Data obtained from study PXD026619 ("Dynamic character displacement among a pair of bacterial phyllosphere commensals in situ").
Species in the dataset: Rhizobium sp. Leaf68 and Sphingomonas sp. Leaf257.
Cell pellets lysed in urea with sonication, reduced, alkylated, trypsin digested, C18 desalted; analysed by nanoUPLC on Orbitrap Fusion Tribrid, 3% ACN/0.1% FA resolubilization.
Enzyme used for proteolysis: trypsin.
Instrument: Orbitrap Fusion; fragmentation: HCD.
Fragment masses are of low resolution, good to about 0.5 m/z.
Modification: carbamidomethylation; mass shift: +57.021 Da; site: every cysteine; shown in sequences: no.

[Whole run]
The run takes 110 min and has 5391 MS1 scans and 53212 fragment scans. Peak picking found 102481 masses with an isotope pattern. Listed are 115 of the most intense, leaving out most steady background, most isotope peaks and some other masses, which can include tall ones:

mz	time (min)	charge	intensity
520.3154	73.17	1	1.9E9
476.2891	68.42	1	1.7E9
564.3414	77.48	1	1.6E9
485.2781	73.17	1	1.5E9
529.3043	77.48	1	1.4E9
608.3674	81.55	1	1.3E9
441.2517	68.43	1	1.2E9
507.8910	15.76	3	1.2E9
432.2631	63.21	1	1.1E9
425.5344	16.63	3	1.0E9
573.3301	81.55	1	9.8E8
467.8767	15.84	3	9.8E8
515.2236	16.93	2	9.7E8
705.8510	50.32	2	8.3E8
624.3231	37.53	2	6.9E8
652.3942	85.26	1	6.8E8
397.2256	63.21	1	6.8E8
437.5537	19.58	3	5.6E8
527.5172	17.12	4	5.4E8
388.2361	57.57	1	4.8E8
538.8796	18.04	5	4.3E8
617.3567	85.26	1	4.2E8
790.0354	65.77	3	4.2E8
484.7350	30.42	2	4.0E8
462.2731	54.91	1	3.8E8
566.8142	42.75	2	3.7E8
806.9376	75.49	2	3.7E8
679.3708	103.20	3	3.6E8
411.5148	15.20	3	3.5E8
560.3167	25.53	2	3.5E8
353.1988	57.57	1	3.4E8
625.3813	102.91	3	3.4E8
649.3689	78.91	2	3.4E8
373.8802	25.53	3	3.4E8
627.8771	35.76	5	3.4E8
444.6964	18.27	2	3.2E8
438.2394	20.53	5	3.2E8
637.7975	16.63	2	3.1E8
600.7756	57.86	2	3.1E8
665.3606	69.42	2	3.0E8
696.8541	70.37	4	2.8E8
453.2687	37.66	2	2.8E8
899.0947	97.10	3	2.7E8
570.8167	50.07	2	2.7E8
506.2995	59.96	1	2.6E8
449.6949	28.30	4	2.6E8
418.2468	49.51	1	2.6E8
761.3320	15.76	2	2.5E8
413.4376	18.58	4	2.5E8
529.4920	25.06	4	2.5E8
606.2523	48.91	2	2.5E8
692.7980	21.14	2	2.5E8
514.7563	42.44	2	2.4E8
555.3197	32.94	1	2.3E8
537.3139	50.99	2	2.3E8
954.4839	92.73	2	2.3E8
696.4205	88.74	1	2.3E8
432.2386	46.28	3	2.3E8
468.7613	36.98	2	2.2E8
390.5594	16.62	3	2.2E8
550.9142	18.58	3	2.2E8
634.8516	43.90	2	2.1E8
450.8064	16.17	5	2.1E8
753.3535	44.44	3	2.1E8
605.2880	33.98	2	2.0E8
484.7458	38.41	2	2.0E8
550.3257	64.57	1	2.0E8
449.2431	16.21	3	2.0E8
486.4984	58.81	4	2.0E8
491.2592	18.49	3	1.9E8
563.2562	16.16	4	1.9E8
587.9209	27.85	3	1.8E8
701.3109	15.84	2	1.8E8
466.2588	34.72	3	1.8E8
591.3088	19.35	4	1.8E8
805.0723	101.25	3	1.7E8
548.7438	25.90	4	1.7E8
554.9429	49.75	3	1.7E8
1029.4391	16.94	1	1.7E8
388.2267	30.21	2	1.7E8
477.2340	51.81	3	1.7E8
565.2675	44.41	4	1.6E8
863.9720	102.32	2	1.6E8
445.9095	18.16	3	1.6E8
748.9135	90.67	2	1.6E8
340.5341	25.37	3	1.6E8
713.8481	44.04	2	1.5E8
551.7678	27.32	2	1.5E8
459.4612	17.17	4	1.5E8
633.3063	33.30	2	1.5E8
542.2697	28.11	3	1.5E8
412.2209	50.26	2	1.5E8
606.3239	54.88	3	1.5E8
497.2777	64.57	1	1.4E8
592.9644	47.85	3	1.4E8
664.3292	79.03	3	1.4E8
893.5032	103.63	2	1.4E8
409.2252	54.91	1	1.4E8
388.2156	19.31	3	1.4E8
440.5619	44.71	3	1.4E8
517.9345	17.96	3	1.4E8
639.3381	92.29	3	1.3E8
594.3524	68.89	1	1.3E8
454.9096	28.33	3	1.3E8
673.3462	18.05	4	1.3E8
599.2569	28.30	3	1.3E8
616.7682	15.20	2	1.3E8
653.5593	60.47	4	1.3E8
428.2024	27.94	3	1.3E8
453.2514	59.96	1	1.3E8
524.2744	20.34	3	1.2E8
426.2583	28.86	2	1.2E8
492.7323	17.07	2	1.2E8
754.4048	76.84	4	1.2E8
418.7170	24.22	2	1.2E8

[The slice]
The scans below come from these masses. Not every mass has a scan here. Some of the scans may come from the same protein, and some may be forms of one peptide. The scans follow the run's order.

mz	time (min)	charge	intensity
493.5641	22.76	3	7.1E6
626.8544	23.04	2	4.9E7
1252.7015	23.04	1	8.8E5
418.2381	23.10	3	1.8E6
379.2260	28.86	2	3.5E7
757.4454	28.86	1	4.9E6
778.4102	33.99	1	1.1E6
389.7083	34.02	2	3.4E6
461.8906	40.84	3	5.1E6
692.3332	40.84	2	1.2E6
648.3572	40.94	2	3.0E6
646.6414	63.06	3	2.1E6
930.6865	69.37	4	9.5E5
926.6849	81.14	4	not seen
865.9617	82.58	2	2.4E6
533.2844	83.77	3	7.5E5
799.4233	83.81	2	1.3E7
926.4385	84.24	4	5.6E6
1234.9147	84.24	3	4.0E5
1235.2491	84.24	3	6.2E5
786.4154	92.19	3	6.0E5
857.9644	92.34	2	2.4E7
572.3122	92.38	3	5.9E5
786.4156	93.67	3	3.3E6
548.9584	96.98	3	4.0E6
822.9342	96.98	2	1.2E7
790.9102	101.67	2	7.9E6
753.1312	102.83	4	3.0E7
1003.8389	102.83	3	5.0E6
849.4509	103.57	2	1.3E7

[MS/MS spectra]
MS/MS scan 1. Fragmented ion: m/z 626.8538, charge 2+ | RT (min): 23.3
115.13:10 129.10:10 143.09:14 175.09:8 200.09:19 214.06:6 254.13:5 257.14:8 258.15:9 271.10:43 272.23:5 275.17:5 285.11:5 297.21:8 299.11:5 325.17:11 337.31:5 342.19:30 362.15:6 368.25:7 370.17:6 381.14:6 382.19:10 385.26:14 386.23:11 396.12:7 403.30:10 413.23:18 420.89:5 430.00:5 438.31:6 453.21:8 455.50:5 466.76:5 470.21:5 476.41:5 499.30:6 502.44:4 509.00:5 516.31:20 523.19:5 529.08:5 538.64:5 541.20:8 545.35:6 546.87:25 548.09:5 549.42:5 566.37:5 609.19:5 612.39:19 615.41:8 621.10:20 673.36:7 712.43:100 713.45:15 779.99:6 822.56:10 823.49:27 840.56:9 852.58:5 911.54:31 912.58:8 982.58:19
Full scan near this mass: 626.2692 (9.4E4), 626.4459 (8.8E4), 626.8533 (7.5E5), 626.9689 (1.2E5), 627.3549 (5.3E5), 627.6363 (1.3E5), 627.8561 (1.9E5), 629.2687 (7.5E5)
Candidate sequences: {"AAQAAQPVLQQK": "high"}
Protein: Tetratricopeptide repeat family protein (N4G62_09390, A0ABU5LQM0, Sphingomonas sanguinis)
Ion assignments: 712.43 -> y6, 271.10 -> b3, 911.54 -> y8, 342.19 -> b4, 823.49 -> y7-NH3, 516.31 -> y4, 982.58 -> y9, 413.23 -> b5, 713.45 -> y6 isotope, 143.09 -> b2, 385.26 -> a5 or y3-H2O, 325.17 -> b4-NH3, 115.13 -> a2, 403.30 -> y3, 129.10 -> y1-H2O, 840.56 -> y7, 258.15 -> y2-NH3, 257.14 -> y2-H2O, 912.58 -> y8 isotope, 615.41 -> y5, 541.20 -> b6, 396.12 -> b5-NH3, 499.30 -> y4-NH3, 275.17 -> y2, 420.89 -> y7++, 254.13 -> b3-NH3, 523.19 -> b6-H2O

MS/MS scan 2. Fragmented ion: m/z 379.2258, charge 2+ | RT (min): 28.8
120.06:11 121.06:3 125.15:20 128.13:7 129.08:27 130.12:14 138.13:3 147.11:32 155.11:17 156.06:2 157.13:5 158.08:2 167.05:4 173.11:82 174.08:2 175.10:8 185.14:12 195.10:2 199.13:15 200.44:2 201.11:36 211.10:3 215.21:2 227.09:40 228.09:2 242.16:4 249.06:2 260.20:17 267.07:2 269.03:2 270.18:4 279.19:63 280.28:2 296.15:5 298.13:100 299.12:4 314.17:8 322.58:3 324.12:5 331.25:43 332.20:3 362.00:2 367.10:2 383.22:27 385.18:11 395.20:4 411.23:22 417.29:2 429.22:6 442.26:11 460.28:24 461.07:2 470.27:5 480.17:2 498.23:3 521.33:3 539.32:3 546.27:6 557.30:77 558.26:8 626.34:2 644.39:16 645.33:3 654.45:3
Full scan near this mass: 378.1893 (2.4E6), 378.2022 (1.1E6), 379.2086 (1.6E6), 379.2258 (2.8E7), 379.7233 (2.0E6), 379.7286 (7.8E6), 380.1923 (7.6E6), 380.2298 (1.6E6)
Candidate sequences: {"LSPEALK": "fairly high"}
Protein: Tetratricopeptide repeat family protein (N4G62_09390, A0ABU5LQM0, Sphingomonas sanguinis)
Ion assignments: 298.13 -> b3, 173.11 -> a2, 557.30 -> y5, 279.19 -> y5++, 331.25 -> y3, 201.11 -> b2, 147.11 -> y1, 129.08 -> y1-H2O, 460.28 -> y4, 260.20 -> y2, 644.39 -> y6, 442.26 -> y4-H2O, 558.26 -> y5 isotope, 470.27 -> a5, 242.16 -> y2-H2O, 270.18 -> a3, 645.33 -> y6 isotope, 498.23 -> b5, 539.32 -> y5-H2O, 626.34 -> y6-H2O

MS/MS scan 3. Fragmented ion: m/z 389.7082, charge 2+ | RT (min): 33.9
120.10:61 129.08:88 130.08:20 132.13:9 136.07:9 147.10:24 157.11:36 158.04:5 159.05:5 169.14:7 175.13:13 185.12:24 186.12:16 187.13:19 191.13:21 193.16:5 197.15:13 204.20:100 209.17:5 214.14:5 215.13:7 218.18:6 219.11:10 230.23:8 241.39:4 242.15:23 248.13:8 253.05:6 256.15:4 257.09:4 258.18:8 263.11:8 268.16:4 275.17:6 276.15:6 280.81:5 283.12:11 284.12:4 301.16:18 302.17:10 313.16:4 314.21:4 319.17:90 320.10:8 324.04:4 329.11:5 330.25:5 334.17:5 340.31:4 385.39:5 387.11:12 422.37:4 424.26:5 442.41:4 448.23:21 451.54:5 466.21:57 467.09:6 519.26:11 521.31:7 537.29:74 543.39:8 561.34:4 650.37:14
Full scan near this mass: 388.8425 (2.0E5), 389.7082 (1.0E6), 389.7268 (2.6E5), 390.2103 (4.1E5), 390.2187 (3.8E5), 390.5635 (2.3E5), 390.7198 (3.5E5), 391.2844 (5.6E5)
Candidate sequences: {"GALAFN[Deamidated]GK": "high"}
Protein: Tetratricopeptide repeat family protein (N4G62_09390, A0ABU5LQM0, Sphingomonas sanguinis)
Ion assignments: 204.20 -> y2, 319.17 -> y3, 129.08 -> b2, 537.29 -> y5, 120.10 -> Imm-F, 466.21 -> y4, 147.10 -> y1, 242.15 -> b3, 448.23 -> y4-H2O, 187.13 -> y2-NH3, 301.16 -> y3-H2O, 650.37 -> y6, 519.26 -> y5-H2O, 467.09 -> y4 isotope, 214.14 -> a3, 313.16 -> b4

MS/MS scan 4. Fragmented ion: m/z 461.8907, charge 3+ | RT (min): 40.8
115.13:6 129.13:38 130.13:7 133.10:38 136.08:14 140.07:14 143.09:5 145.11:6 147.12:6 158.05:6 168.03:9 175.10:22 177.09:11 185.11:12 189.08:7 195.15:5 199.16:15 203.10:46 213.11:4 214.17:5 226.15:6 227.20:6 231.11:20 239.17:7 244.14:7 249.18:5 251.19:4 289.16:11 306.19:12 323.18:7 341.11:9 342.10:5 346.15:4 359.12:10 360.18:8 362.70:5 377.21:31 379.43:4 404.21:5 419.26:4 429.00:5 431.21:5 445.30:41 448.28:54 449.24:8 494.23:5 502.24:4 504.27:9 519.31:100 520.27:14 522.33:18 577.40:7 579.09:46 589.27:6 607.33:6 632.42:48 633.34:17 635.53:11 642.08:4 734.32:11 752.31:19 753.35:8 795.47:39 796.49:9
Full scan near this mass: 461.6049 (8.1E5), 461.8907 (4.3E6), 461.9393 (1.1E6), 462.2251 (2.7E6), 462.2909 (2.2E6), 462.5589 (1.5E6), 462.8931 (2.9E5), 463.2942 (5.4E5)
Candidate sequences: {"TEDDKYIAAAMR": "high"}
Protein: Tetratricopeptide repeat family protein (N4G62_09390, A0ABU5LQM0, Sphingomonas sanguinis)
Ion assignments: 519.31 -> y5, 448.28 -> y4, 632.42 -> y6, 203.10 -> a2, 795.47 -> y7, 377.21 -> y3, 175.10 -> y1, 231.11 -> b2, 752.31 -> b6, 633.34 -> y6 isotope, 520.27 -> y5 isotope, 136.08 -> Imm-Y, 306.19 -> y2, 734.32 -> b6-H2O, 289.16 -> y2-NH3, 359.12 -> y3-H2O, 796.49 -> y7 isotope, 504.27 -> b9++, 753.35 -> b6 isotope, 449.24 -> y4 isotope, 189.08 -> y3++, 577.40 -> y10++, 589.27 -> b5, 431.21 -> y4-NH3, 642.08 -> y11++, 502.24 -> y5-NH3, 346.15 -> b3, 213.11 -> b2-H2O

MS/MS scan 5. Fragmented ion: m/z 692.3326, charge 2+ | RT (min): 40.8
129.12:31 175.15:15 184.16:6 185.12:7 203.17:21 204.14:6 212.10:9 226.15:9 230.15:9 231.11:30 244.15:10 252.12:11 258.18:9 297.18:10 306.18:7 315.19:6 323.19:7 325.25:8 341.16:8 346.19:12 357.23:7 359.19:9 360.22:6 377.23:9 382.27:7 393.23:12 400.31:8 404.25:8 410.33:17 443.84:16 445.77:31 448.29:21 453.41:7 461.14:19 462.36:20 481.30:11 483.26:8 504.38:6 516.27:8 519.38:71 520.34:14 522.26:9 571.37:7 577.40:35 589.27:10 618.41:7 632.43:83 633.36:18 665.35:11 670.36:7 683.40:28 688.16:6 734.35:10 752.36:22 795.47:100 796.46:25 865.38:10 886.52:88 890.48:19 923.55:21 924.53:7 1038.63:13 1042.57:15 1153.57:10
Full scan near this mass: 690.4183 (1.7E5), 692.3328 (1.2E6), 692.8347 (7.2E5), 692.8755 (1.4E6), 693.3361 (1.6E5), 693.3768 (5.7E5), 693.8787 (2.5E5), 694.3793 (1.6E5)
Same neutral mass as scan 4, at another charge and at about the same time. Shared peaks include scan 4's y1, y2, y3, y4, y5, y6, y7 and y10++.
Candidate sequences: {"TEDDKYIAAAMR": "high"}
Protein: Tetratricopeptide repeat family protein (N4G62_09390, A0ABU5LQM0, Sphingomonas sanguinis)
Ion assignments: 795.47 -> y7, 632.43 -> y6, 519.38 -> y5, 577.40 -> y10++, 231.11 -> b2, 683.40 -> precursor-H2O++, 796.46 -> y7 isotope, 752.36 -> b6, 448.29 -> y4, 203.17 -> a2, 923.55 -> y8, 462.36 -> y8++, 461.14 -> b4, 633.36 -> y6 isotope, 175.15 -> y1, 520.34 -> y5 isotope, 1038.63 -> y9, 346.19 -> b3, 589.27 -> b5, 865.38 -> b7, 734.35 -> b6-H2O, 1153.57 -> y10, 377.23 -> y3, 359.19 -> y3-H2O, 306.18 -> y2, 571.37 -> b5-H2O, 924.53 -> y8 isotope, 504.38 -> b9++

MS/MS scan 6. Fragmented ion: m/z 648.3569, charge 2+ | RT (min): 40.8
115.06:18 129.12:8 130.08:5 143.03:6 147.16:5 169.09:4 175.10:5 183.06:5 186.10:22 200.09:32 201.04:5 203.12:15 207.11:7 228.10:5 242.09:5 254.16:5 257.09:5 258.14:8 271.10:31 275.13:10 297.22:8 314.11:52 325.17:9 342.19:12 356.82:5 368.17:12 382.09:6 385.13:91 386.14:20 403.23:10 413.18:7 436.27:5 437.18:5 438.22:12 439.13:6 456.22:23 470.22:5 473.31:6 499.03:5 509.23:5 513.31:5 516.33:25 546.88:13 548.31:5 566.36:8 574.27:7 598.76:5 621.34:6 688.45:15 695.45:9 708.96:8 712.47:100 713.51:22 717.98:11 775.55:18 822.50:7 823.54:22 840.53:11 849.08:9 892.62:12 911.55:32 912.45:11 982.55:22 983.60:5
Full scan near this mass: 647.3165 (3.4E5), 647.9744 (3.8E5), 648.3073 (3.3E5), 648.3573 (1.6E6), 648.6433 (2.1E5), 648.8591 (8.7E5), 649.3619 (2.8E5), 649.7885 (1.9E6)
Against scan 1, this peptide measures about 43.01 Da heavier. Shared peaks include scan 1's y2, y3, y4, y6, y7, y8 and y9. Moved by the same mass: scan 1's b2 to 186.10, b3 to 314.11, b4 to 385.13, b5 to 456.22.
Candidate sequences: {"[Carbamyl]-AAQAAQPVLQQK": "fairly high"}
Protein: Tetratricopeptide repeat family protein (N4G62_09390, A0ABU5LQM0, Sphingomonas sanguinis)
Ion assignments: 712.47 -> y6, 385.13 -> b4, 314.11 -> b3, 911.55 -> y8, 516.33 -> y4, 456.22 -> b5, 823.54 -> y7-NH3, 186.10 -> b2, 713.51 -> y6 isotope, 982.55 -> y9, 386.14 -> b4 isotope, 115.06 -> b1, 368.17 -> b4-NH3, 438.22 -> b5-H2O, 912.45 -> y8 isotope, 840.53 -> y7, 275.13 -> y2, 403.23 -> y3, 695.45 -> y6-NH3, 566.36 -> b6-H2O, 258.14 -> y2-NH3, 129.12 -> y1-H2O, 297.22 -> b3-NH3, 822.50 -> y7-H2O, 257.09 -> y2-H2O, 983.60 -> y9 isotope, 356.82 -> y6++, 147.16 -> y1, 169.09 -> b2-NH3

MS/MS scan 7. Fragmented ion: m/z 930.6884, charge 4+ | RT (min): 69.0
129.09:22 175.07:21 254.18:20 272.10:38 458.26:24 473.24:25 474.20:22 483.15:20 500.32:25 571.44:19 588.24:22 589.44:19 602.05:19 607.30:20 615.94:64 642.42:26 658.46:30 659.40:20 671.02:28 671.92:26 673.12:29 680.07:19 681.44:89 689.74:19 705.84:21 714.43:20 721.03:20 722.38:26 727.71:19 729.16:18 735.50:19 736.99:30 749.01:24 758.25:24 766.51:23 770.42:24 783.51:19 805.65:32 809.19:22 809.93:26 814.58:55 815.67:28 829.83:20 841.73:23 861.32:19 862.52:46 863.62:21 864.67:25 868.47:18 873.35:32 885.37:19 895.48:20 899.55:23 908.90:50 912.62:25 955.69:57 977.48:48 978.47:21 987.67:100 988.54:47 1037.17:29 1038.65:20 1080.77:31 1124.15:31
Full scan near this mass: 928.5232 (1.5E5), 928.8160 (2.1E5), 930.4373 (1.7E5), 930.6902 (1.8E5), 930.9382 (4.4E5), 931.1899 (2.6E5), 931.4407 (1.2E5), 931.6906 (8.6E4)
Candidate sequences: {"SKIEMGDVAGGNAELSSVIDQM[Oxidation]NASGQKAPEDYYK picked at isotope +1": "high"}
Protein: Tetratricopeptide repeat family protein (N4G62_09390, A0ABU5LQM0, Sphingomonas sanguinis)
Ion assignments: 987.67 -> y17++ or b20++, 615.94 -> b13++, 814.58 -> y6, 873.35 -> b18++ or y15++, 1124.15 -> y20++, 1080.77 -> y19++, 736.99 -> b15++, 1037.17 -> y18++, 815.67 -> y6 isotope, 473.24 -> y3, 458.26 -> b4, 129.09 -> y1-H2O, 588.24 -> y4, 885.37 -> y7, 868.47 -> y7-NH3

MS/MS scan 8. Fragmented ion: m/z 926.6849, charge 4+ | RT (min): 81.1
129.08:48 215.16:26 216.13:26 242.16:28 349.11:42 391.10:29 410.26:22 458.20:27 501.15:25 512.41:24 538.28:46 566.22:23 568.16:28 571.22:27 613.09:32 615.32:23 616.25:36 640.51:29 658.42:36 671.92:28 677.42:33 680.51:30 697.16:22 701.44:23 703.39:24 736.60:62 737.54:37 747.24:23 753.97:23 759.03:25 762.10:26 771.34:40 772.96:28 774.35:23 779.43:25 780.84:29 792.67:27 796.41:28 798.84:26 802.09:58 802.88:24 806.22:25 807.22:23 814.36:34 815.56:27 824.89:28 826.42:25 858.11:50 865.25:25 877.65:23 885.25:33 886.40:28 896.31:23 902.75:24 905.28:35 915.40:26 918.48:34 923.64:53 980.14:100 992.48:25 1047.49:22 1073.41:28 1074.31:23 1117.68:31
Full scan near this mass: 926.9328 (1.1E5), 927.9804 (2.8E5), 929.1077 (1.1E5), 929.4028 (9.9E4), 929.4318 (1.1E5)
Candidate sequences: {"SKIEMGDVAGGNAELSSVIDQMN[Deamidated]ASGQKAPEDYYK": "low", "SKIEMGDVAGGNAELSSVIDQMNASGQ[Deamidated]KAPEDYYK": "very low"}
Protein: Tetratricopeptide repeat family protein (N4G62_09390, A0ABU5LQM0, Sphingomonas sanguinis), if the peptide is right
Ion assignments under the best match: 980.14 -> y17++, 736.60 -> y13++ or b15++, 802.09 -> y14++, 923.64 -> y16++, 129.08 -> y1-H2O, 616.25 -> b13++, 814.36 -> y6, 885.25 -> y7, 680.51 -> b14++, 796.41 -> y6-H2O, 1073.41 -> y19++, 458.20 -> b4

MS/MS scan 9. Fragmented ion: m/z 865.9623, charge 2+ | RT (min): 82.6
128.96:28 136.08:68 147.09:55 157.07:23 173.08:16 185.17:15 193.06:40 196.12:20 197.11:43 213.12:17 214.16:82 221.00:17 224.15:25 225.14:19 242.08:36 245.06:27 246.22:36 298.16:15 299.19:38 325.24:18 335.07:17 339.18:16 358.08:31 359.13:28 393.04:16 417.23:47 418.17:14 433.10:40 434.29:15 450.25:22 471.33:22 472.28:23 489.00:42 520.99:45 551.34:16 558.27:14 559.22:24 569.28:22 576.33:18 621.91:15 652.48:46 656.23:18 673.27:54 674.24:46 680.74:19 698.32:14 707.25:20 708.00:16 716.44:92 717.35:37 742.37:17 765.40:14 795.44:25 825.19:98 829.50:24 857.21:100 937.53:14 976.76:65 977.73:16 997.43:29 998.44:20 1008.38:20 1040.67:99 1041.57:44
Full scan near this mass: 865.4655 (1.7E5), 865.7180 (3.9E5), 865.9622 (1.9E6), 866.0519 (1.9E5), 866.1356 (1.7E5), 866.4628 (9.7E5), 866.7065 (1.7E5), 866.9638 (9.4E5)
Candidate sequences: {"QLGYNDPNLPM[Oxidation]LIVK": "high"}
Protein: Tetratricopeptide repeat family protein (N4G62_09390, A0ABU5LQM0, Sphingomonas sanguinis)
Ion assignments: 857.21 -> precursor-H2O++, 1040.67 -> y9, 716.44 -> y6, 214.16 -> a2, 136.08 -> Imm-Y, 147.09 -> y1, 673.27 -> b6-H2O, 520.99 -> y9++, 1041.57 -> y9 isotope, 299.19 -> b3, 717.35 -> y6 isotope, 246.22 -> y2, 242.08 -> b2, 997.43 -> b9-H2O, 224.15 -> b2-H2O, 829.50 -> y7, 559.22 -> b5-NH3, 472.28 -> y4 or y8++, 576.33 -> b5, 558.27 -> b5-H2O

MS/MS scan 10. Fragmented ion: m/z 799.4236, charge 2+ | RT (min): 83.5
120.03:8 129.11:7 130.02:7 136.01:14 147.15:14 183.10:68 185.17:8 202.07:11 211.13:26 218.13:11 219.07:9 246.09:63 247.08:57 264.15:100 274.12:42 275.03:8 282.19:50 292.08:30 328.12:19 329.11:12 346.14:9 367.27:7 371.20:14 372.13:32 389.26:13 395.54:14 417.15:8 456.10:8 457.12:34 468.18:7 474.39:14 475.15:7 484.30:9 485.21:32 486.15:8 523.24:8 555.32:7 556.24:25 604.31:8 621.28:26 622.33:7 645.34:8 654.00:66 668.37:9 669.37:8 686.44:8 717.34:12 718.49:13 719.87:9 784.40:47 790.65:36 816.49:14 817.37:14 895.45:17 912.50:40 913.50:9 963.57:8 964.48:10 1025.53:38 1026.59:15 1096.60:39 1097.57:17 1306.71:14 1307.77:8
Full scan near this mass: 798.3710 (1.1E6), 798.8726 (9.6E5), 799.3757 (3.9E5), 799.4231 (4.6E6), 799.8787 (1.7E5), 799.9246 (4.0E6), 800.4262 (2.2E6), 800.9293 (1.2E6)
Candidate sequences: {"QYPIALQYFQQAK": "high"}
Protein: Tetratricopeptide repeat family protein (N4G62_09390, A0ABU5LQM0, Sphingomonas sanguinis)
Ion assignments: 264.15 -> a2, 654.00 -> y11++, 784.40 -> y6, 274.12 -> b2-H2O, 912.50 -> y7, 1096.60 -> y9, 1025.53 -> y8, 790.65 -> precursor-H2O++, 485.21 -> b4-NH3, 372.13 -> b3-NH3, 292.08 -> b2, 621.28 -> y5, 556.24 -> b5-NH3, 328.12 -> y3-H2O, 895.45 -> y7-NH3, 1097.57 -> y9 isotope, 1026.59 -> y8 isotope, 371.20 -> b3-H2O, 1306.71 -> y11, 136.01 -> Imm-Y, 147.15 -> y1, 474.39 -> y4 or a4, 389.26 -> b3, 218.13 -> y2, 346.14 -> y3, 668.37 -> b6-H2O, 913.50 -> y7 isotope, 484.30 -> b4-H2O, 120.03 -> Imm-F, 1307.77 -> y11 isotope, 604.31 -> y5-NH3, 486.15 -> b4-NH3 isotope, 686.44 -> b6, 129.11 -> y1-H2O, 622.33 -> y5 isotope, 555.32 -> b5-H2O

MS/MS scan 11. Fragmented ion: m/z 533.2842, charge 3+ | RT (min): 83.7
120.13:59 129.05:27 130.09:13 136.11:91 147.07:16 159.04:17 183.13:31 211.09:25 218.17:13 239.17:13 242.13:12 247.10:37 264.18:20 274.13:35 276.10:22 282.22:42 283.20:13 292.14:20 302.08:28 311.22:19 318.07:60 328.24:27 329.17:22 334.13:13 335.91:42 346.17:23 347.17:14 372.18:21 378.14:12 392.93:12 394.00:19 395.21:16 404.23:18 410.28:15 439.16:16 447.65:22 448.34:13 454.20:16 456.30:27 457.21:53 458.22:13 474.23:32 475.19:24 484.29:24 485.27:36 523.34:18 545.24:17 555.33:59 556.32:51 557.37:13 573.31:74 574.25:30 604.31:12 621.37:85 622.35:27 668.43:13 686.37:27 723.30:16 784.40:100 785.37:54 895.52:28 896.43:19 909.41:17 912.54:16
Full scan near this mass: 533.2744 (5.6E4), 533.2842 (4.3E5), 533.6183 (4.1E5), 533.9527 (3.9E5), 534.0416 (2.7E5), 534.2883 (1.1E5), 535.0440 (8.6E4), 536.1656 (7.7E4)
Same neutral mass as scan 10, in a different charge state and at about the same time. The peaks in common include scan 10's b2, b6, y1, y2, y3, y5, y6 and y7.
Candidate sequences: {"QYPIALQYFQQAK": "high"}
Protein: Tetratricopeptide repeat family protein (N4G62_09390, A0ABU5LQM0, Sphingomonas sanguinis)
Ion assignments: 784.40 -> y6, 136.11 -> Imm-Y, 621.37 -> y5, 573.31 -> b5, 120.13 -> Imm-F, 555.33 -> b5-H2O, 785.37 -> y6 isotope, 457.21 -> y7++ or y4-NH3, 485.27 -> b4-NH3, 274.13 -> b2-H2O, 474.23 -> y4, 574.25 -> b5 isotope, 328.24 -> y3-H2O, 686.37 -> b6, 622.35 -> y5 isotope, 129.05 -> y1-H2O, 456.30 -> y4-H2O, 484.29 -> b4-H2O, 346.17 -> y3, 372.18 -> b3-NH3, 292.14 -> b2, 264.18 -> a2, 311.22 -> y5++, 147.07 -> y1, 912.54 -> y7, 218.17 -> y2, 392.93 -> y6++, 604.31 -> y5-NH3

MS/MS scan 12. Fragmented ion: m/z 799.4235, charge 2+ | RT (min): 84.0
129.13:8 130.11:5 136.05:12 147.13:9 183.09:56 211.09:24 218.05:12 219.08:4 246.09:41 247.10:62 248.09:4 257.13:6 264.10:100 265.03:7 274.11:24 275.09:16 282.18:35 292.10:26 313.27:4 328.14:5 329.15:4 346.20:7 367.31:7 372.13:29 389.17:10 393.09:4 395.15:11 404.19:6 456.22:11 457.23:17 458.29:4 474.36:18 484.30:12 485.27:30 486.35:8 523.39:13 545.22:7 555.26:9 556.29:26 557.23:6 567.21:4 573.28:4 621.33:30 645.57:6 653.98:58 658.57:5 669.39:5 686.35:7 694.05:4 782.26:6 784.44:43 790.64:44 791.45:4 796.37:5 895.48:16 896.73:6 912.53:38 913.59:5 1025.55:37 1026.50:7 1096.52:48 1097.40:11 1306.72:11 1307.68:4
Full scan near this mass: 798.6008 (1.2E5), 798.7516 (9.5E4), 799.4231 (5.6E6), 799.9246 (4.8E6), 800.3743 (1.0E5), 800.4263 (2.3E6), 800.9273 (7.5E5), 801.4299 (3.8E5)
Same precursor as scan 10 and at about the same time. The peaks in common include scan 10's y3, y5, y6, y7, y8, y9, y11 and y11++.
Candidate sequences: {"QYPIALQYFQQAK": "high"}
Protein: Tetratricopeptide repeat family protein (N4G62_09390, A0ABU5LQM0, Sphingomonas sanguinis)
Ion assignments: 264.10 -> a2, 653.98 -> y11++, 1096.52 -> y9, 790.64 -> precursor-H2O++, 784.44 -> y6, 912.53 -> y7, 1025.55 -> y8, 621.33 -> y5, 485.27 -> b4-NH3, 372.13 -> b3-NH3, 556.29 -> b5-NH3, 292.10 -> b2, 274.11 -> b2-H2O, 474.36 -> y4, 457.23 -> y4-NH3 or y7++, 895.48 -> y7-NH3, 136.05 -> Imm-Y, 484.30 -> b4-H2O, 218.05 -> y2, 456.22 -> y4-H2O, 1097.40 -> y9 isotope, 1306.72 -> y11, 389.17 -> b3, 555.26 -> b5-H2O, 147.13 -> y1, 129.13 -> y1-H2O, 486.35 -> b4-NH3 isotope, 545.22 -> a5, 346.20 -> y3, 1026.50 -> y8 isotope, 686.35 -> b6, 557.23 -> b5-NH3 isotope, 328.14 -> y3-H2O, 913.59 -> y7 isotope, 796.37 -> b7-H2O, 669.39 -> b6-NH3, 1307.68 -> y11 isotope, 573.28 -> b5

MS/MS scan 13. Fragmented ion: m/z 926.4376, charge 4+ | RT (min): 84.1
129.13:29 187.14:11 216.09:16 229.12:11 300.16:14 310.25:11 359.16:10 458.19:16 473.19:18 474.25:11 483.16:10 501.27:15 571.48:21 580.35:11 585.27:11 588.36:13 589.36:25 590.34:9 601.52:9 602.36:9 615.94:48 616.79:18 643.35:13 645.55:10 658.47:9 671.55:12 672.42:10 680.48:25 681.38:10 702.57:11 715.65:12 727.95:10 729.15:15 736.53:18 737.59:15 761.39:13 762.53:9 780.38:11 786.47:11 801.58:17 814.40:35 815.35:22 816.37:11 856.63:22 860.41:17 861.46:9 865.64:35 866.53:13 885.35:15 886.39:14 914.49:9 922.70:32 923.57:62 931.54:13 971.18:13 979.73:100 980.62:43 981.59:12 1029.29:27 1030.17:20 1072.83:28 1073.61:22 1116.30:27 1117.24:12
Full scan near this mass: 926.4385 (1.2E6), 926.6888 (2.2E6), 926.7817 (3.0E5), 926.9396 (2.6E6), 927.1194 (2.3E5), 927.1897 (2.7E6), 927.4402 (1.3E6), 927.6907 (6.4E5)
Candidate sequences: {"SKIEMGDVAGGNAELSSVIDQMNASGQKAPEDYYK": "high"}
Protein: Tetratricopeptide repeat family protein (N4G62_09390, A0ABU5LQM0, Sphingomonas sanguinis)
Ion assignments: 979.73 -> y17++, 615.94 -> b13++, 814.40 -> y6, 865.64 -> y15++, 129.13 -> y1-H2O, 1116.30 -> y20++, 1029.29 -> y18++, 589.36 -> b5, 815.35 -> y6 isotope, 473.19 -> y3, 801.58 -> y14++, 860.41 -> b8, 458.19 -> b4, 216.09 -> b2, 885.35 -> y7, 931.54 -> b9, 761.39 -> b7, 643.35 -> y11++, 588.36 -> y4, 715.65 -> y19+++, 780.38 -> b16++, 310.25 -> y2, 580.35 -> b12++, 359.16 -> y5++, 590.34 -> b5 isotope, 861.46 -> b8 isotope

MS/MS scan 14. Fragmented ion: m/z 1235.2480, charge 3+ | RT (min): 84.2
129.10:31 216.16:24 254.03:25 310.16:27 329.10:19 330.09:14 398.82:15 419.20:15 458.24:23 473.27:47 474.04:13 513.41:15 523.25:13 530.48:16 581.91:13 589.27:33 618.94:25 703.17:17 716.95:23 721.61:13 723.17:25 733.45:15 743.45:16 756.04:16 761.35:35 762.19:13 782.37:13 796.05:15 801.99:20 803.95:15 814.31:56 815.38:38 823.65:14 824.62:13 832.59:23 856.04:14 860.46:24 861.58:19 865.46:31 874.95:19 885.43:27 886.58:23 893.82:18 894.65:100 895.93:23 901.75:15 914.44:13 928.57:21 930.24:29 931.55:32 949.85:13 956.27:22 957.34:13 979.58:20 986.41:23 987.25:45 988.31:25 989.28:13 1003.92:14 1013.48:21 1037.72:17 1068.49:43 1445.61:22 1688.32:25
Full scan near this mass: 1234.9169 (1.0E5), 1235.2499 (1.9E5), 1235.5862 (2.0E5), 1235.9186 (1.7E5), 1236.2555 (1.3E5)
Candidate sequences: {"SKIEMGDVAGGNAELSSVIDQMNASGQKAPEDYYK picked at isotope +1": "fairly high"}
Protein: Tetratricopeptide repeat family protein (N4G62_09390, A0ABU5LQM0, Sphingomonas sanguinis)
Ion assignments: 814.31 -> y6, 473.27 -> y3, 987.25 -> b20++, 761.35 -> b7, 589.27 -> b5, 931.55 -> b9, 129.10 -> y1-H2O, 865.46 -> y15++, 930.24 -> b19++, 310.16 -> y2, 885.43 -> y7, 860.46 -> b8, 216.16 -> b2, 458.24 -> b4, 1445.61 -> b29++, 1013.48 -> y8, 979.58 -> y17++, 329.10 -> b3, 914.44 -> b9-NH3, 523.25 -> b11++, 762.19 -> b7 isotope, 782.37 -> y21+++

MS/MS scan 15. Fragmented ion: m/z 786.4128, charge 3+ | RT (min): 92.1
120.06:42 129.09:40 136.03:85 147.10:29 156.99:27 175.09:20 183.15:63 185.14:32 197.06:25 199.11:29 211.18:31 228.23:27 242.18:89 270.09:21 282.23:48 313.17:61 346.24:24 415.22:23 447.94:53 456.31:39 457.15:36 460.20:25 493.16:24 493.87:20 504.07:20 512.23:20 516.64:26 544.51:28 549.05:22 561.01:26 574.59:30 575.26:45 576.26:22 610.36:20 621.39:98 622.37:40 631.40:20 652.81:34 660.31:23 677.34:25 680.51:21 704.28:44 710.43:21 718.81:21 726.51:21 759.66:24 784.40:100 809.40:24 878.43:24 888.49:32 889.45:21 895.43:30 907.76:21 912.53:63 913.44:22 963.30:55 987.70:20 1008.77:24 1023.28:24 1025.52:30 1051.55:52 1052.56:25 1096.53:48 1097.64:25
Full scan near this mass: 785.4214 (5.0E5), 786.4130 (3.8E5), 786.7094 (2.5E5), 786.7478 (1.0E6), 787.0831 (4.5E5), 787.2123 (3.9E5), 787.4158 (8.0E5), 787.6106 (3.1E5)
Against scan 3, this peptide measures about 1578.81 Da heavier. Shared peaks include that scan's b2, b3, b4 and y1.
Candidate sequences: {"GALAFN[Deamidated]GKQYPIALQYFQQAK": "fairly high"}
Protein: Tetratricopeptide repeat family protein (N4G62_09390, A0ABU5LQM0, Sphingomonas sanguinis)
Ion assignments: 784.40 -> y6, 621.39 -> y5, 242.18 -> b3, 136.03 -> Imm-Y, 912.53 -> y7, 313.17 -> b4, 1051.55 -> b10, 1096.53 -> y9, 575.26 -> b6, 120.06 -> Imm-F, 129.09 -> b2, 622.37 -> y5 isotope, 456.31 -> y4-H2O, 888.49 -> b9, 574.59 -> b11++, 895.43 -> y7-NH3, 1025.52 -> y8, 147.10 -> y1, 1052.56 -> b10 isotope, 1097.64 -> y9 isotope, 460.20 -> b5, 346.24 -> y3, 1023.28 -> y17++, 576.26 -> b6 isotope, 913.44 -> y7 isotope, 549.05 -> y9++, 889.45 -> b9 isotope, 631.40 -> b12++

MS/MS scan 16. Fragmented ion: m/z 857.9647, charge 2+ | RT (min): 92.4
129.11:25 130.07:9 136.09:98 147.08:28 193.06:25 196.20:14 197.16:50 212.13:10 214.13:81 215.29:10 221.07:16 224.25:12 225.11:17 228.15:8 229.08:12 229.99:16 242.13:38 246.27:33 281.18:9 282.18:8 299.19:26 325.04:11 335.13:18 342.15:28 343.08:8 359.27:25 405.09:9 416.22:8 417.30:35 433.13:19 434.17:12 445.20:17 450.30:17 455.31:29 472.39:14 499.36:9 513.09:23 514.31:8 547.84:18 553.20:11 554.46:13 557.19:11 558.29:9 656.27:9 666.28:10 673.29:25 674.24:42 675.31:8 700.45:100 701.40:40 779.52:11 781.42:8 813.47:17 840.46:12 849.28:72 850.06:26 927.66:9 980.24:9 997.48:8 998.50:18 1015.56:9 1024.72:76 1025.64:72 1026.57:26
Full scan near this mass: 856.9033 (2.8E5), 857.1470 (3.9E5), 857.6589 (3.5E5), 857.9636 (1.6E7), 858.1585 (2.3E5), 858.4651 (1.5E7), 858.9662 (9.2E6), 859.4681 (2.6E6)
Against scan 9, the neutral mass is about 16.00 Da lighter. Recurring here: scan 9's b2, b3, y1 and y2. Moved by the same mass: scan 9's y6 to 700.45, y7 to 813.47, y9 to 1024.72.
Candidate sequences: {"QLGYNDPNLPMLIVK": "high"}
Protein: Tetratricopeptide repeat family protein (N4G62_09390, A0ABU5LQM0, Sphingomonas sanguinis)
Ion assignments: 700.45 -> y6, 136.09 -> Imm-Y, 214.13 -> a2, 1024.72 -> y9, 849.28 -> precursor-H2O++, 674.24 -> b6-NH3, 701.40 -> y6 isotope, 242.13 -> b2, 246.27 -> y2, 455.31 -> y4-NH3, 147.08 -> y1, 299.19 -> b3, 359.27 -> y3, 673.29 -> b6-H2O, 129.11 -> y1-H2O, 998.50 -> b9-NH3, 813.47 -> y7, 445.20 -> b4-NH3, 225.11 -> b2-NH3, 472.39 -> y4, 1015.56 -> b9, 927.66 -> y8, 281.18 -> b3-H2O, 997.48 -> b9-H2O, 228.15 -> y2-H2O, 675.31 -> b6-NH3 isotope

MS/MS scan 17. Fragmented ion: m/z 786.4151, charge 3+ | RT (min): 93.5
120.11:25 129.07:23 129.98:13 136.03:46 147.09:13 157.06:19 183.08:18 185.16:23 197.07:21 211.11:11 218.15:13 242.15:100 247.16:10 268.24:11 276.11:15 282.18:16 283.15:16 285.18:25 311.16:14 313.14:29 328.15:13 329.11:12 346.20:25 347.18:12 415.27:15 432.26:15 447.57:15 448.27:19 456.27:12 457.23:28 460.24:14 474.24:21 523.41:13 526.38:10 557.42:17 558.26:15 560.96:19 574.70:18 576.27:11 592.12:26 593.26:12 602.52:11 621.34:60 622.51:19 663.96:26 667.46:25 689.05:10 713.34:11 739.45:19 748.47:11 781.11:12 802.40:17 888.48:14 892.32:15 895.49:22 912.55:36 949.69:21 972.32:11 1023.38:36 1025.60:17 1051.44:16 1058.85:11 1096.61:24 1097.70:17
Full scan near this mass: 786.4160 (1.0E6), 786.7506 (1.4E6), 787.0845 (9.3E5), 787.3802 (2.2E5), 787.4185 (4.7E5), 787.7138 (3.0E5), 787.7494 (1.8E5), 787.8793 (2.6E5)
Same precursor as scan 15. Recurring here: that scan's b11++, y1, y3, y5, y7, y8, y9 and y17++.
Candidate sequences: {"GALAFN[Deamidated]GKQYPIALQYFQQAK": "fairly high"}
Protein: Tetratricopeptide repeat family protein (N4G62_09390, A0ABU5LQM0, Sphingomonas sanguinis)
Ion assignments: 242.15 -> b3, 621.34 -> y5, 136.03 -> Imm-Y, 1023.38 -> y17++, 912.55 -> y7, 313.14 -> b4, 457.23 -> y4-NH3 or y7++, 285.18 -> a4, 346.20 -> y3, 120.11 -> Imm-F, 1096.61 -> y9, 129.07 -> b2, 949.69 -> y16++, 474.24 -> y4, 622.51 -> y5 isotope, 574.70 -> b11++, 1025.60 -> y8, 1097.70 -> y9 isotope, 1051.44 -> b10, 432.26 -> a5, 892.32 -> y15++, 460.24 -> b5, 888.48 -> b9, 311.16 -> y5++, 218.15 -> y2, 147.09 -> y1, 328.15 -> y3-H2O, 456.27 -> y4-H2O, 1058.85 -> y18++, 526.38 -> b10++

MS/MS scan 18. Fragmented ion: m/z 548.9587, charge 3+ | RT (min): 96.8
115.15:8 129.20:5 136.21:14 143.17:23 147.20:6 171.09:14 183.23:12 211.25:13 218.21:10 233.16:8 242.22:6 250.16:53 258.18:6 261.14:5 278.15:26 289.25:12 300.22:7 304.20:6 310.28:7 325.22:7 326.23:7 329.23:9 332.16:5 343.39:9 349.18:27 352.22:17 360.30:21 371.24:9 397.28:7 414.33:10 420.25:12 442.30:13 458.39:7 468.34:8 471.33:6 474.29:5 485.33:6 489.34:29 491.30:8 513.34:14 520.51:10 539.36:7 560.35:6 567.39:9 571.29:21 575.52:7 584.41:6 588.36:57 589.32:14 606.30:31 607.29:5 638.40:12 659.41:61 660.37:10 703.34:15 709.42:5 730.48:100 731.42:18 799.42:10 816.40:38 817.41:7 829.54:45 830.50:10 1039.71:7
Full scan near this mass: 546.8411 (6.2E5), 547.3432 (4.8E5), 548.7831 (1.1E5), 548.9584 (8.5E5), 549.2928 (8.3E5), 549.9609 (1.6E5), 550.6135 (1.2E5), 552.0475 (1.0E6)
Candidate sequences: {"NYAAADPLVAAVEAAAK": "high"}
Protein: Tetratricopeptide repeat family protein (N4G62_09390, A0ABU5LQM0, Sphingomonas sanguinis)
Ion assignments: 730.48 -> y8, 659.41 -> y7, 588.36 -> y6, 250.16 -> a2, 829.54 -> y9, 816.40 -> b8, 606.30 -> b6, 489.34 -> y5, 349.18 -> b3, 278.15 -> b2, 360.30 -> y4, 571.29 -> y6-NH3, 731.42 -> y8 isotope, 352.22 -> b7++, 703.34 -> b7, 589.32 -> y6 isotope, 136.21 -> Imm-Y, 420.25 -> b4, 289.25 -> y3, 660.37 -> y7 isotope, 799.42 -> b8-NH3, 520.51 -> y11++ or b11-H2O++, 218.21 -> y2, 830.50 -> y9 isotope, 491.30 -> b5, 458.39 -> b9++, 1039.71 -> y11, 817.41 -> b8 isotope, 147.20 -> y1, 471.33 -> y5-H2O, 129.20 -> y1-H2O, 332.16 -> b3-NH3, 474.29 -> b5-NH3, 607.29 -> b6 isotope, 261.14 -> b2-NH3

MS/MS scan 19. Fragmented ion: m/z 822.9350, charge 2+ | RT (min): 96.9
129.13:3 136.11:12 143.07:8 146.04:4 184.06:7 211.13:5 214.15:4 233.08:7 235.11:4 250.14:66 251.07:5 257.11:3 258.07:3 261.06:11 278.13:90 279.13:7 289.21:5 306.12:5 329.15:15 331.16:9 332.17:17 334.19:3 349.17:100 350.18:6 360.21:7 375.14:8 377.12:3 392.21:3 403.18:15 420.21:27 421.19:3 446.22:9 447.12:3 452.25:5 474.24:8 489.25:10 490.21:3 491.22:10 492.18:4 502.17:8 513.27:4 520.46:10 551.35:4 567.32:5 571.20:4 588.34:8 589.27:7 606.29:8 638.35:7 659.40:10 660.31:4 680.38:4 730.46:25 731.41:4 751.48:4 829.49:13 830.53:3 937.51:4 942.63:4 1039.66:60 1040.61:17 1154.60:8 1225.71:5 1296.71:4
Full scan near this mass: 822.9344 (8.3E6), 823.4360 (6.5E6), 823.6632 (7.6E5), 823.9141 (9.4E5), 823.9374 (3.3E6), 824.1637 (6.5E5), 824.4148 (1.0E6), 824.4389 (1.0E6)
Same neutral mass as scan 18, at another charge and at about the same time. Recurring here: scan 18's b6, y3, y4, y5, y7, y8, y9 and y11.
Candidate sequences: {"NYAAADPLVAAVEAAAK": "high"}
Protein: Tetratricopeptide repeat family protein (N4G62_09390, A0ABU5LQM0, Sphingomonas sanguinis)
Ion assignments: 349.17 -> b3, 278.13 -> b2, 250.14 -> a2, 1039.66 -> y11, 420.21 -> b4, 730.46 -> y8, 332.17 -> b3-NH3, 1040.61 -> y11 isotope, 403.18 -> b4-NH3, 829.49 -> y9, 136.11 -> Imm-Y, 261.06 -> b2-NH3, 659.40 -> y7, 520.46 -> y11++, 491.22 -> b5, 489.25 -> y5, 331.16 -> b3-H2O, 606.29 -> b6, 474.24 -> b5-NH3, 1154.60 -> y12, 360.21 -> y4, 350.18 -> b3 isotope, 289.21 -> y3, 1225.71 -> y13, 731.41 -> y8 isotope, 942.63 -> y10, 492.18 -> b5 isotope, 660.31 -> y7 isotope, 1296.71 -> y14, 421.19 -> b4 isotope, 830.53 -> y9 isotope, 129.13 -> y1-H2O, 392.21 -> a4, 490.21 -> y5 isotope

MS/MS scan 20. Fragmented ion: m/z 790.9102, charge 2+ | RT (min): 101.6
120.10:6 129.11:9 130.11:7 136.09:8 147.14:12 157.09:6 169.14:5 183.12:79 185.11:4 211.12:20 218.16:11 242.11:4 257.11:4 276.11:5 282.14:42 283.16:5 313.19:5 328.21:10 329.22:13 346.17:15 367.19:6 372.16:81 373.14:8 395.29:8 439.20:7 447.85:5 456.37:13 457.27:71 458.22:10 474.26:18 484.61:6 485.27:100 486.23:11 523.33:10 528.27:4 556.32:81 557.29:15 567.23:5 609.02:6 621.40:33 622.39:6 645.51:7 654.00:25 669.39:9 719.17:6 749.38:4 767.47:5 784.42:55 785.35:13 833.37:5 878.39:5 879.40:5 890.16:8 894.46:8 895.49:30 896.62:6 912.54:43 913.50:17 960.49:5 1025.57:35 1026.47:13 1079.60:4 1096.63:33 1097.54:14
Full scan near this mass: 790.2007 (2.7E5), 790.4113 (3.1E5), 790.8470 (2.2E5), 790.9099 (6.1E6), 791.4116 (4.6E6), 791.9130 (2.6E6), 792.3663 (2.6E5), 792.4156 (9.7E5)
Relative to scan 11, this peptide measures about 17.02 Da lighter. Recurring here: that scan's y1, y2, y3, y4, y5, y6 and y7. Moved by the same mass: scan 11's b5 to 556.32, b6 to 669.39.
Candidate sequences: {"[Gln->pyro-Glu]-QYPIALQYFQQAK": "high"}
Protein: Tetratricopeptide repeat family protein (N4G62_09390, A0ABU5LQM0, Sphingomonas sanguinis)
Ion assignments: 485.27 -> b4, 556.32 -> b5, 372.16 -> b3, 784.42 -> y6, 912.54 -> y7, 1025.57 -> y8, 621.40 -> y5, 1096.63 -> y9, 895.49 -> y7-NH3, 654.00 -> y11++, 474.26 -> y4, 913.50 -> y7 isotope, 346.17 -> y3, 557.29 -> b5 isotope, 1097.54 -> y9 isotope, 785.35 -> y6 isotope, 456.37 -> y4-H2O, 329.22 -> y3-NH3, 1026.47 -> y8 isotope, 147.14 -> y1, 218.16 -> y2, 486.23 -> b4 isotope, 328.21 -> y3-H2O, 129.11 -> y1-H2O, 669.39 -> b6, 894.46 -> y7-H2O, 373.14 -> b3 isotope, 136.09 -> Imm-Y, 120.10 -> Imm-F, 896.62 -> y7-NH3 isotope, 622.39 -> y5 isotope, 767.47 -> y6-NH3, 960.49 -> b8, 257.11 -> b2-H2O, 528.27 -> a5

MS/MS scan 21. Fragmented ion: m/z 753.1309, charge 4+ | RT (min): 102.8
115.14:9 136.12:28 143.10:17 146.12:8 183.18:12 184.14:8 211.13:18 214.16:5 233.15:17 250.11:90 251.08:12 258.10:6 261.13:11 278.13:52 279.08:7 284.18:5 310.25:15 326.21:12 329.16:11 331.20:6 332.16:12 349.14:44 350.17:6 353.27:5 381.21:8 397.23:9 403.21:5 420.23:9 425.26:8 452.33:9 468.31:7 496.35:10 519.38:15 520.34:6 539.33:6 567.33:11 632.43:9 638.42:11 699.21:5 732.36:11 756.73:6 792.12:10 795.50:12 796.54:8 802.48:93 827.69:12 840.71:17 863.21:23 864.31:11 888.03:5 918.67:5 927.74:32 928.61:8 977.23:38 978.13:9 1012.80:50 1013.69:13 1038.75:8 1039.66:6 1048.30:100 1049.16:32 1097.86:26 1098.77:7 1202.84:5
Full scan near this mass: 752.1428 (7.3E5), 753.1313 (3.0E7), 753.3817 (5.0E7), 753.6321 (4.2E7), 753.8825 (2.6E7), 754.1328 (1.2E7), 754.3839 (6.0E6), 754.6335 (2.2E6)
Compared with scan 19, this peptide measures about 1364.64 Da heavier. Recurring here: scan 19's b2, b3 and b4. Shifted by that mass, divided by the ion's charge: that scan's y11++ to 1202.84 (y23++ here).
Candidate sequences: {"NYAAADPLVAAVEAAAKTEDDKYIAAAMR": "high"}
Protein: Tetratricopeptide repeat family protein (N4G62_09390, A0ABU5LQM0, Sphingomonas sanguinis)
Ion assignments: 1048.30 -> y20++, 802.48 -> y23+++, 250.11 -> a2, 278.13 -> b2, 1012.80 -> y19++, 349.14 -> b3, 977.23 -> y18++, 927.74 -> y17++, 136.12 -> Imm-Y, 1097.86 -> y21++, 863.21 -> y16++, 840.71 -> y24+++, 519.38 -> y5, 795.50 -> y7, 332.16 -> b3-NH3, 827.69 -> y15++, 732.36 -> y21+++, 261.13 -> b2-NH3, 792.12 -> y14++, 632.43 -> y6, 420.23 -> b4, 1038.75 -> y9, 350.17 -> b3 isotope, 756.73 -> y13++, 520.34 -> y5 isotope, 331.20 -> b3-H2O, 1202.84 -> y23++, 888.03 -> y26+++, 918.67 -> y17-H2O++, 699.21 -> y20+++, 403.21 -> b4-NH3

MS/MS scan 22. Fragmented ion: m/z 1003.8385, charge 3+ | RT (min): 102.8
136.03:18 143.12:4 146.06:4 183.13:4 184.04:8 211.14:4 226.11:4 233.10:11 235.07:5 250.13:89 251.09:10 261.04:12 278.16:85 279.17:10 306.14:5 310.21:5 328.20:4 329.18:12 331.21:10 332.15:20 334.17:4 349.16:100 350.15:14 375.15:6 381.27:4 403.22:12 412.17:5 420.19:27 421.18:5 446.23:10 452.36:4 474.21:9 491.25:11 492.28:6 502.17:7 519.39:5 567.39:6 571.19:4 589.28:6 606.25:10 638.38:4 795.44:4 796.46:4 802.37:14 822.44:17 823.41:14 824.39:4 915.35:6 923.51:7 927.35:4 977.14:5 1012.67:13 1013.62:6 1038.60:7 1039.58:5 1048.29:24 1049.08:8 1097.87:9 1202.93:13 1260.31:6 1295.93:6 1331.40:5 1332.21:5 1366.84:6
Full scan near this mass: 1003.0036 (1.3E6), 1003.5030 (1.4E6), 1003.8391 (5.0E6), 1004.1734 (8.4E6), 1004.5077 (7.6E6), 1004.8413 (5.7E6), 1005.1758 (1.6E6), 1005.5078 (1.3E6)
Same neutral mass as scan 21, at another charge and at about the same time. Shared peaks include that scan's y7, y9, y18++, y19++, y20++, y21++, y23++ and y23+++.
Candidate sequences: {"NYAAADPLVAAVEAAAKTEDDKYIAAAMR": "high"}
Protein: Tetratricopeptide repeat family protein (N4G62_09390, A0ABU5LQM0, Sphingomonas sanguinis)
Ion assignments: 349.16 -> b3, 250.13 -> a2, 278.16 -> b2, 420.19 -> b4, 1048.29 -> y20++, 332.15 -> b3-NH3, 136.03 -> Imm-Y, 802.37 -> y23+++, 350.15 -> b3 isotope, 1202.93 -> y23++, 1012.67 -> y19++, 261.04 -> b2-NH3, 403.22 -> b4-NH3, 491.25 -> b5, 606.25 -> b6, 331.21 -> b3-H2O, 474.21 -> b5-NH3, 1097.87 -> y21++, 923.51 -> y8, 1038.60 -> y9, 502.17 -> y5-NH3, 1366.84 -> y27++, 1260.31 -> y24++, 915.35 -> b9, 589.28 -> b6-NH3, 1295.93 -> y25++, 1331.40 -> y26++, 519.39 -> y5, 421.18 -> b4 isotope, 977.14 -> y18++, 306.14 -> y2, 795.44 -> y7

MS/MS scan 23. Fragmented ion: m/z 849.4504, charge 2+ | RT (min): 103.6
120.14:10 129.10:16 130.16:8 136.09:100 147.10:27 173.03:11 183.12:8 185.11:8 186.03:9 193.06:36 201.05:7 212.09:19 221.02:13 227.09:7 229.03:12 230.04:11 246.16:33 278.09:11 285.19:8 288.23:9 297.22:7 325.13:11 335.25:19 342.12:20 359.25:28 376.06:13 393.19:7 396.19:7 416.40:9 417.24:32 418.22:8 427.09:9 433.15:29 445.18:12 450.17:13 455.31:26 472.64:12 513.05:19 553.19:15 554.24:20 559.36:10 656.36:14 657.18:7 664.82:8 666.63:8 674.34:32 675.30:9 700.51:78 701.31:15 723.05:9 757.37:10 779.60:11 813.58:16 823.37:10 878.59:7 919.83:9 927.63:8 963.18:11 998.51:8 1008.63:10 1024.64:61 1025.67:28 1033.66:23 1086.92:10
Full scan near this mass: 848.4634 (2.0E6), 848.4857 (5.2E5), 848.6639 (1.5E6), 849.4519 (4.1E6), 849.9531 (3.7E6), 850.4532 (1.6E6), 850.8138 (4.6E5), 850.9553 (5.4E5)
Relative to scan 16, this peptide measures about 17.03 Da lighter. Shared peaks include scan 16's y1, y2, y3, y6, y7, y8 and y9. Moved by the same mass: scan 16's b9 to 998.51.
Candidate sequences: {"[Gln->pyro-Glu]-QLGYNDPNLPMLIVK": "high"}
Protein: Tetratricopeptide repeat family protein (N4G62_09390, A0ABU5LQM0, Sphingomonas sanguinis)
Ion assignments: 136.09 -> Imm-Y, 700.51 -> y6, 1024.64 -> y9, 246.16 -> y2, 417.24 -> a4, 674.34 -> b6, 359.25 -> y3, 1025.67 -> y9 isotope, 147.10 -> y1, 455.31 -> y4-NH3, 513.05 -> y9++, 813.58 -> y7, 129.10 -> y1-H2O, 701.31 -> y6 isotope, 656.36 -> b6-H2O, 445.18 -> b4, 559.36 -> b5, 675.30 -> b6 isotope, 927.63 -> y8, 998.51 -> b9

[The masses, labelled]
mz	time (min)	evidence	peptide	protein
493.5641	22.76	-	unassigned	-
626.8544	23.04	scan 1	AAQAAQPVLQQK	Tetratricopeptide repeat family protein (A0ABU5LQM0)
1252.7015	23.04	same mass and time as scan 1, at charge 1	AAQAAQPVLQQK	Tetratricopeptide repeat family protein (A0ABU5LQM0)
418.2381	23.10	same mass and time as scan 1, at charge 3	AAQAAQPVLQQK	Tetratricopeptide repeat family protein (A0ABU5LQM0)
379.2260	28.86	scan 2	LSPEALK	Tetratricopeptide repeat family protein (A0ABU5LQM0)
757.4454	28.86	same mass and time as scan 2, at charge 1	LSPEALK	Tetratricopeptide repeat family protein (A0ABU5LQM0)
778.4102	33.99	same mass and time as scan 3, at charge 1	GALAFN[Deamidated]GK	Tetratricopeptide repeat family protein (A0ABU5LQM0)
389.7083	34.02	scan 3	GALAFN[Deamidated]GK	Tetratricopeptide repeat family protein (A0ABU5LQM0)
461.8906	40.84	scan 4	TEDDKYIAAAMR	Tetratricopeptide repeat family protein (A0ABU5LQM0)
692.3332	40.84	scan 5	TEDDKYIAAAMR	Tetratricopeptide repeat family protein (A0ABU5LQM0)
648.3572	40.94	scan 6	[Carbamyl]-AAQAAQPVLQQK	Tetratricopeptide repeat family protein (A0ABU5LQM0)
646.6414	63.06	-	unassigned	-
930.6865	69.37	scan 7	SKIEMGDVAGGNAELSSVIDQM[Oxidation]NASGQKAPEDYYK picked at isotope +1	Tetratricopeptide repeat family protein (A0ABU5LQM0)
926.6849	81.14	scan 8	SKIEMGDVAGGNAELSSVIDQMN[Deamidated]ASGQKAPEDYYK (only a guess)	Tetratricopeptide repeat family protein (A0ABU5LQM0), if the peptide is right
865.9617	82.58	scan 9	QLGYNDPNLPM[Oxidation]LIVK	Tetratricopeptide repeat family protein (A0ABU5LQM0)
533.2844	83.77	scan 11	QYPIALQYFQQAK	Tetratricopeptide repeat family protein (A0ABU5LQM0)
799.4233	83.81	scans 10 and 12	QYPIALQYFQQAK	Tetratricopeptide repeat family protein (A0ABU5LQM0)
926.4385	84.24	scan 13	SKIEMGDVAGGNAELSSVIDQMNASGQKAPEDYYK	Tetratricopeptide repeat family protein (A0ABU5LQM0)
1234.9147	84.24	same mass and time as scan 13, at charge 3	SKIEMGDVAGGNAELSSVIDQMNASGQKAPEDYYK	Tetratricopeptide repeat family protein (A0ABU5LQM0)
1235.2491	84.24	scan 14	SKIEMGDVAGGNAELSSVIDQMNASGQKAPEDYYK picked at isotope +1	Tetratricopeptide repeat family protein (A0ABU5LQM0)
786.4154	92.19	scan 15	GALAFN[Deamidated]GKQYPIALQYFQQAK	Tetratricopeptide repeat family protein (A0ABU5LQM0)
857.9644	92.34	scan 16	QLGYNDPNLPMLIVK	Tetratricopeptide repeat family protein (A0ABU5LQM0)
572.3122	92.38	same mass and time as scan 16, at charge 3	QLGYNDPNLPMLIVK	Tetratricopeptide repeat family protein (A0ABU5LQM0)
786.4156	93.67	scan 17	GALAFN[Deamidated]GKQYPIALQYFQQAK	Tetratricopeptide repeat family protein (A0ABU5LQM0)
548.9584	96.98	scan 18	NYAAADPLVAAVEAAAK	Tetratricopeptide repeat family protein (A0ABU5LQM0)
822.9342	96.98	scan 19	NYAAADPLVAAVEAAAK	Tetratricopeptide repeat family protein (A0ABU5LQM0)
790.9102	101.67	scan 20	[Gln->pyro-Glu]-QYPIALQYFQQAK	Tetratricopeptide repeat family protein (A0ABU5LQM0)
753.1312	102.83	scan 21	NYAAADPLVAAVEAAAKTEDDKYIAAAMR	Tetratricopeptide repeat family protein (A0ABU5LQM0)
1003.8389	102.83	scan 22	NYAAADPLVAAVEAAAKTEDDKYIAAAMR	Tetratricopeptide repeat family protein (A0ABU5LQM0)
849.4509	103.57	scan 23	[Gln->pyro-Glu]-QLGYNDPNLPMLIVK	Tetratricopeptide repeat family protein (A0ABU5LQM0)

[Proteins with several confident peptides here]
- Scans 1, 2, 3, 4, 5, 6, 7, 9, 10, 11, 12, 13, 14, 15, 16, 17, 18, 19, 20, 21, 22 and 23: 10 peptides of Tetratricopeptide repeat family protein (N4G62_09390, A0ABU5LQM0, Sphingomonas sanguinis). These scans cover residues 41-88 and 139-209 of its 429 residues. Scan 8 may belong here too.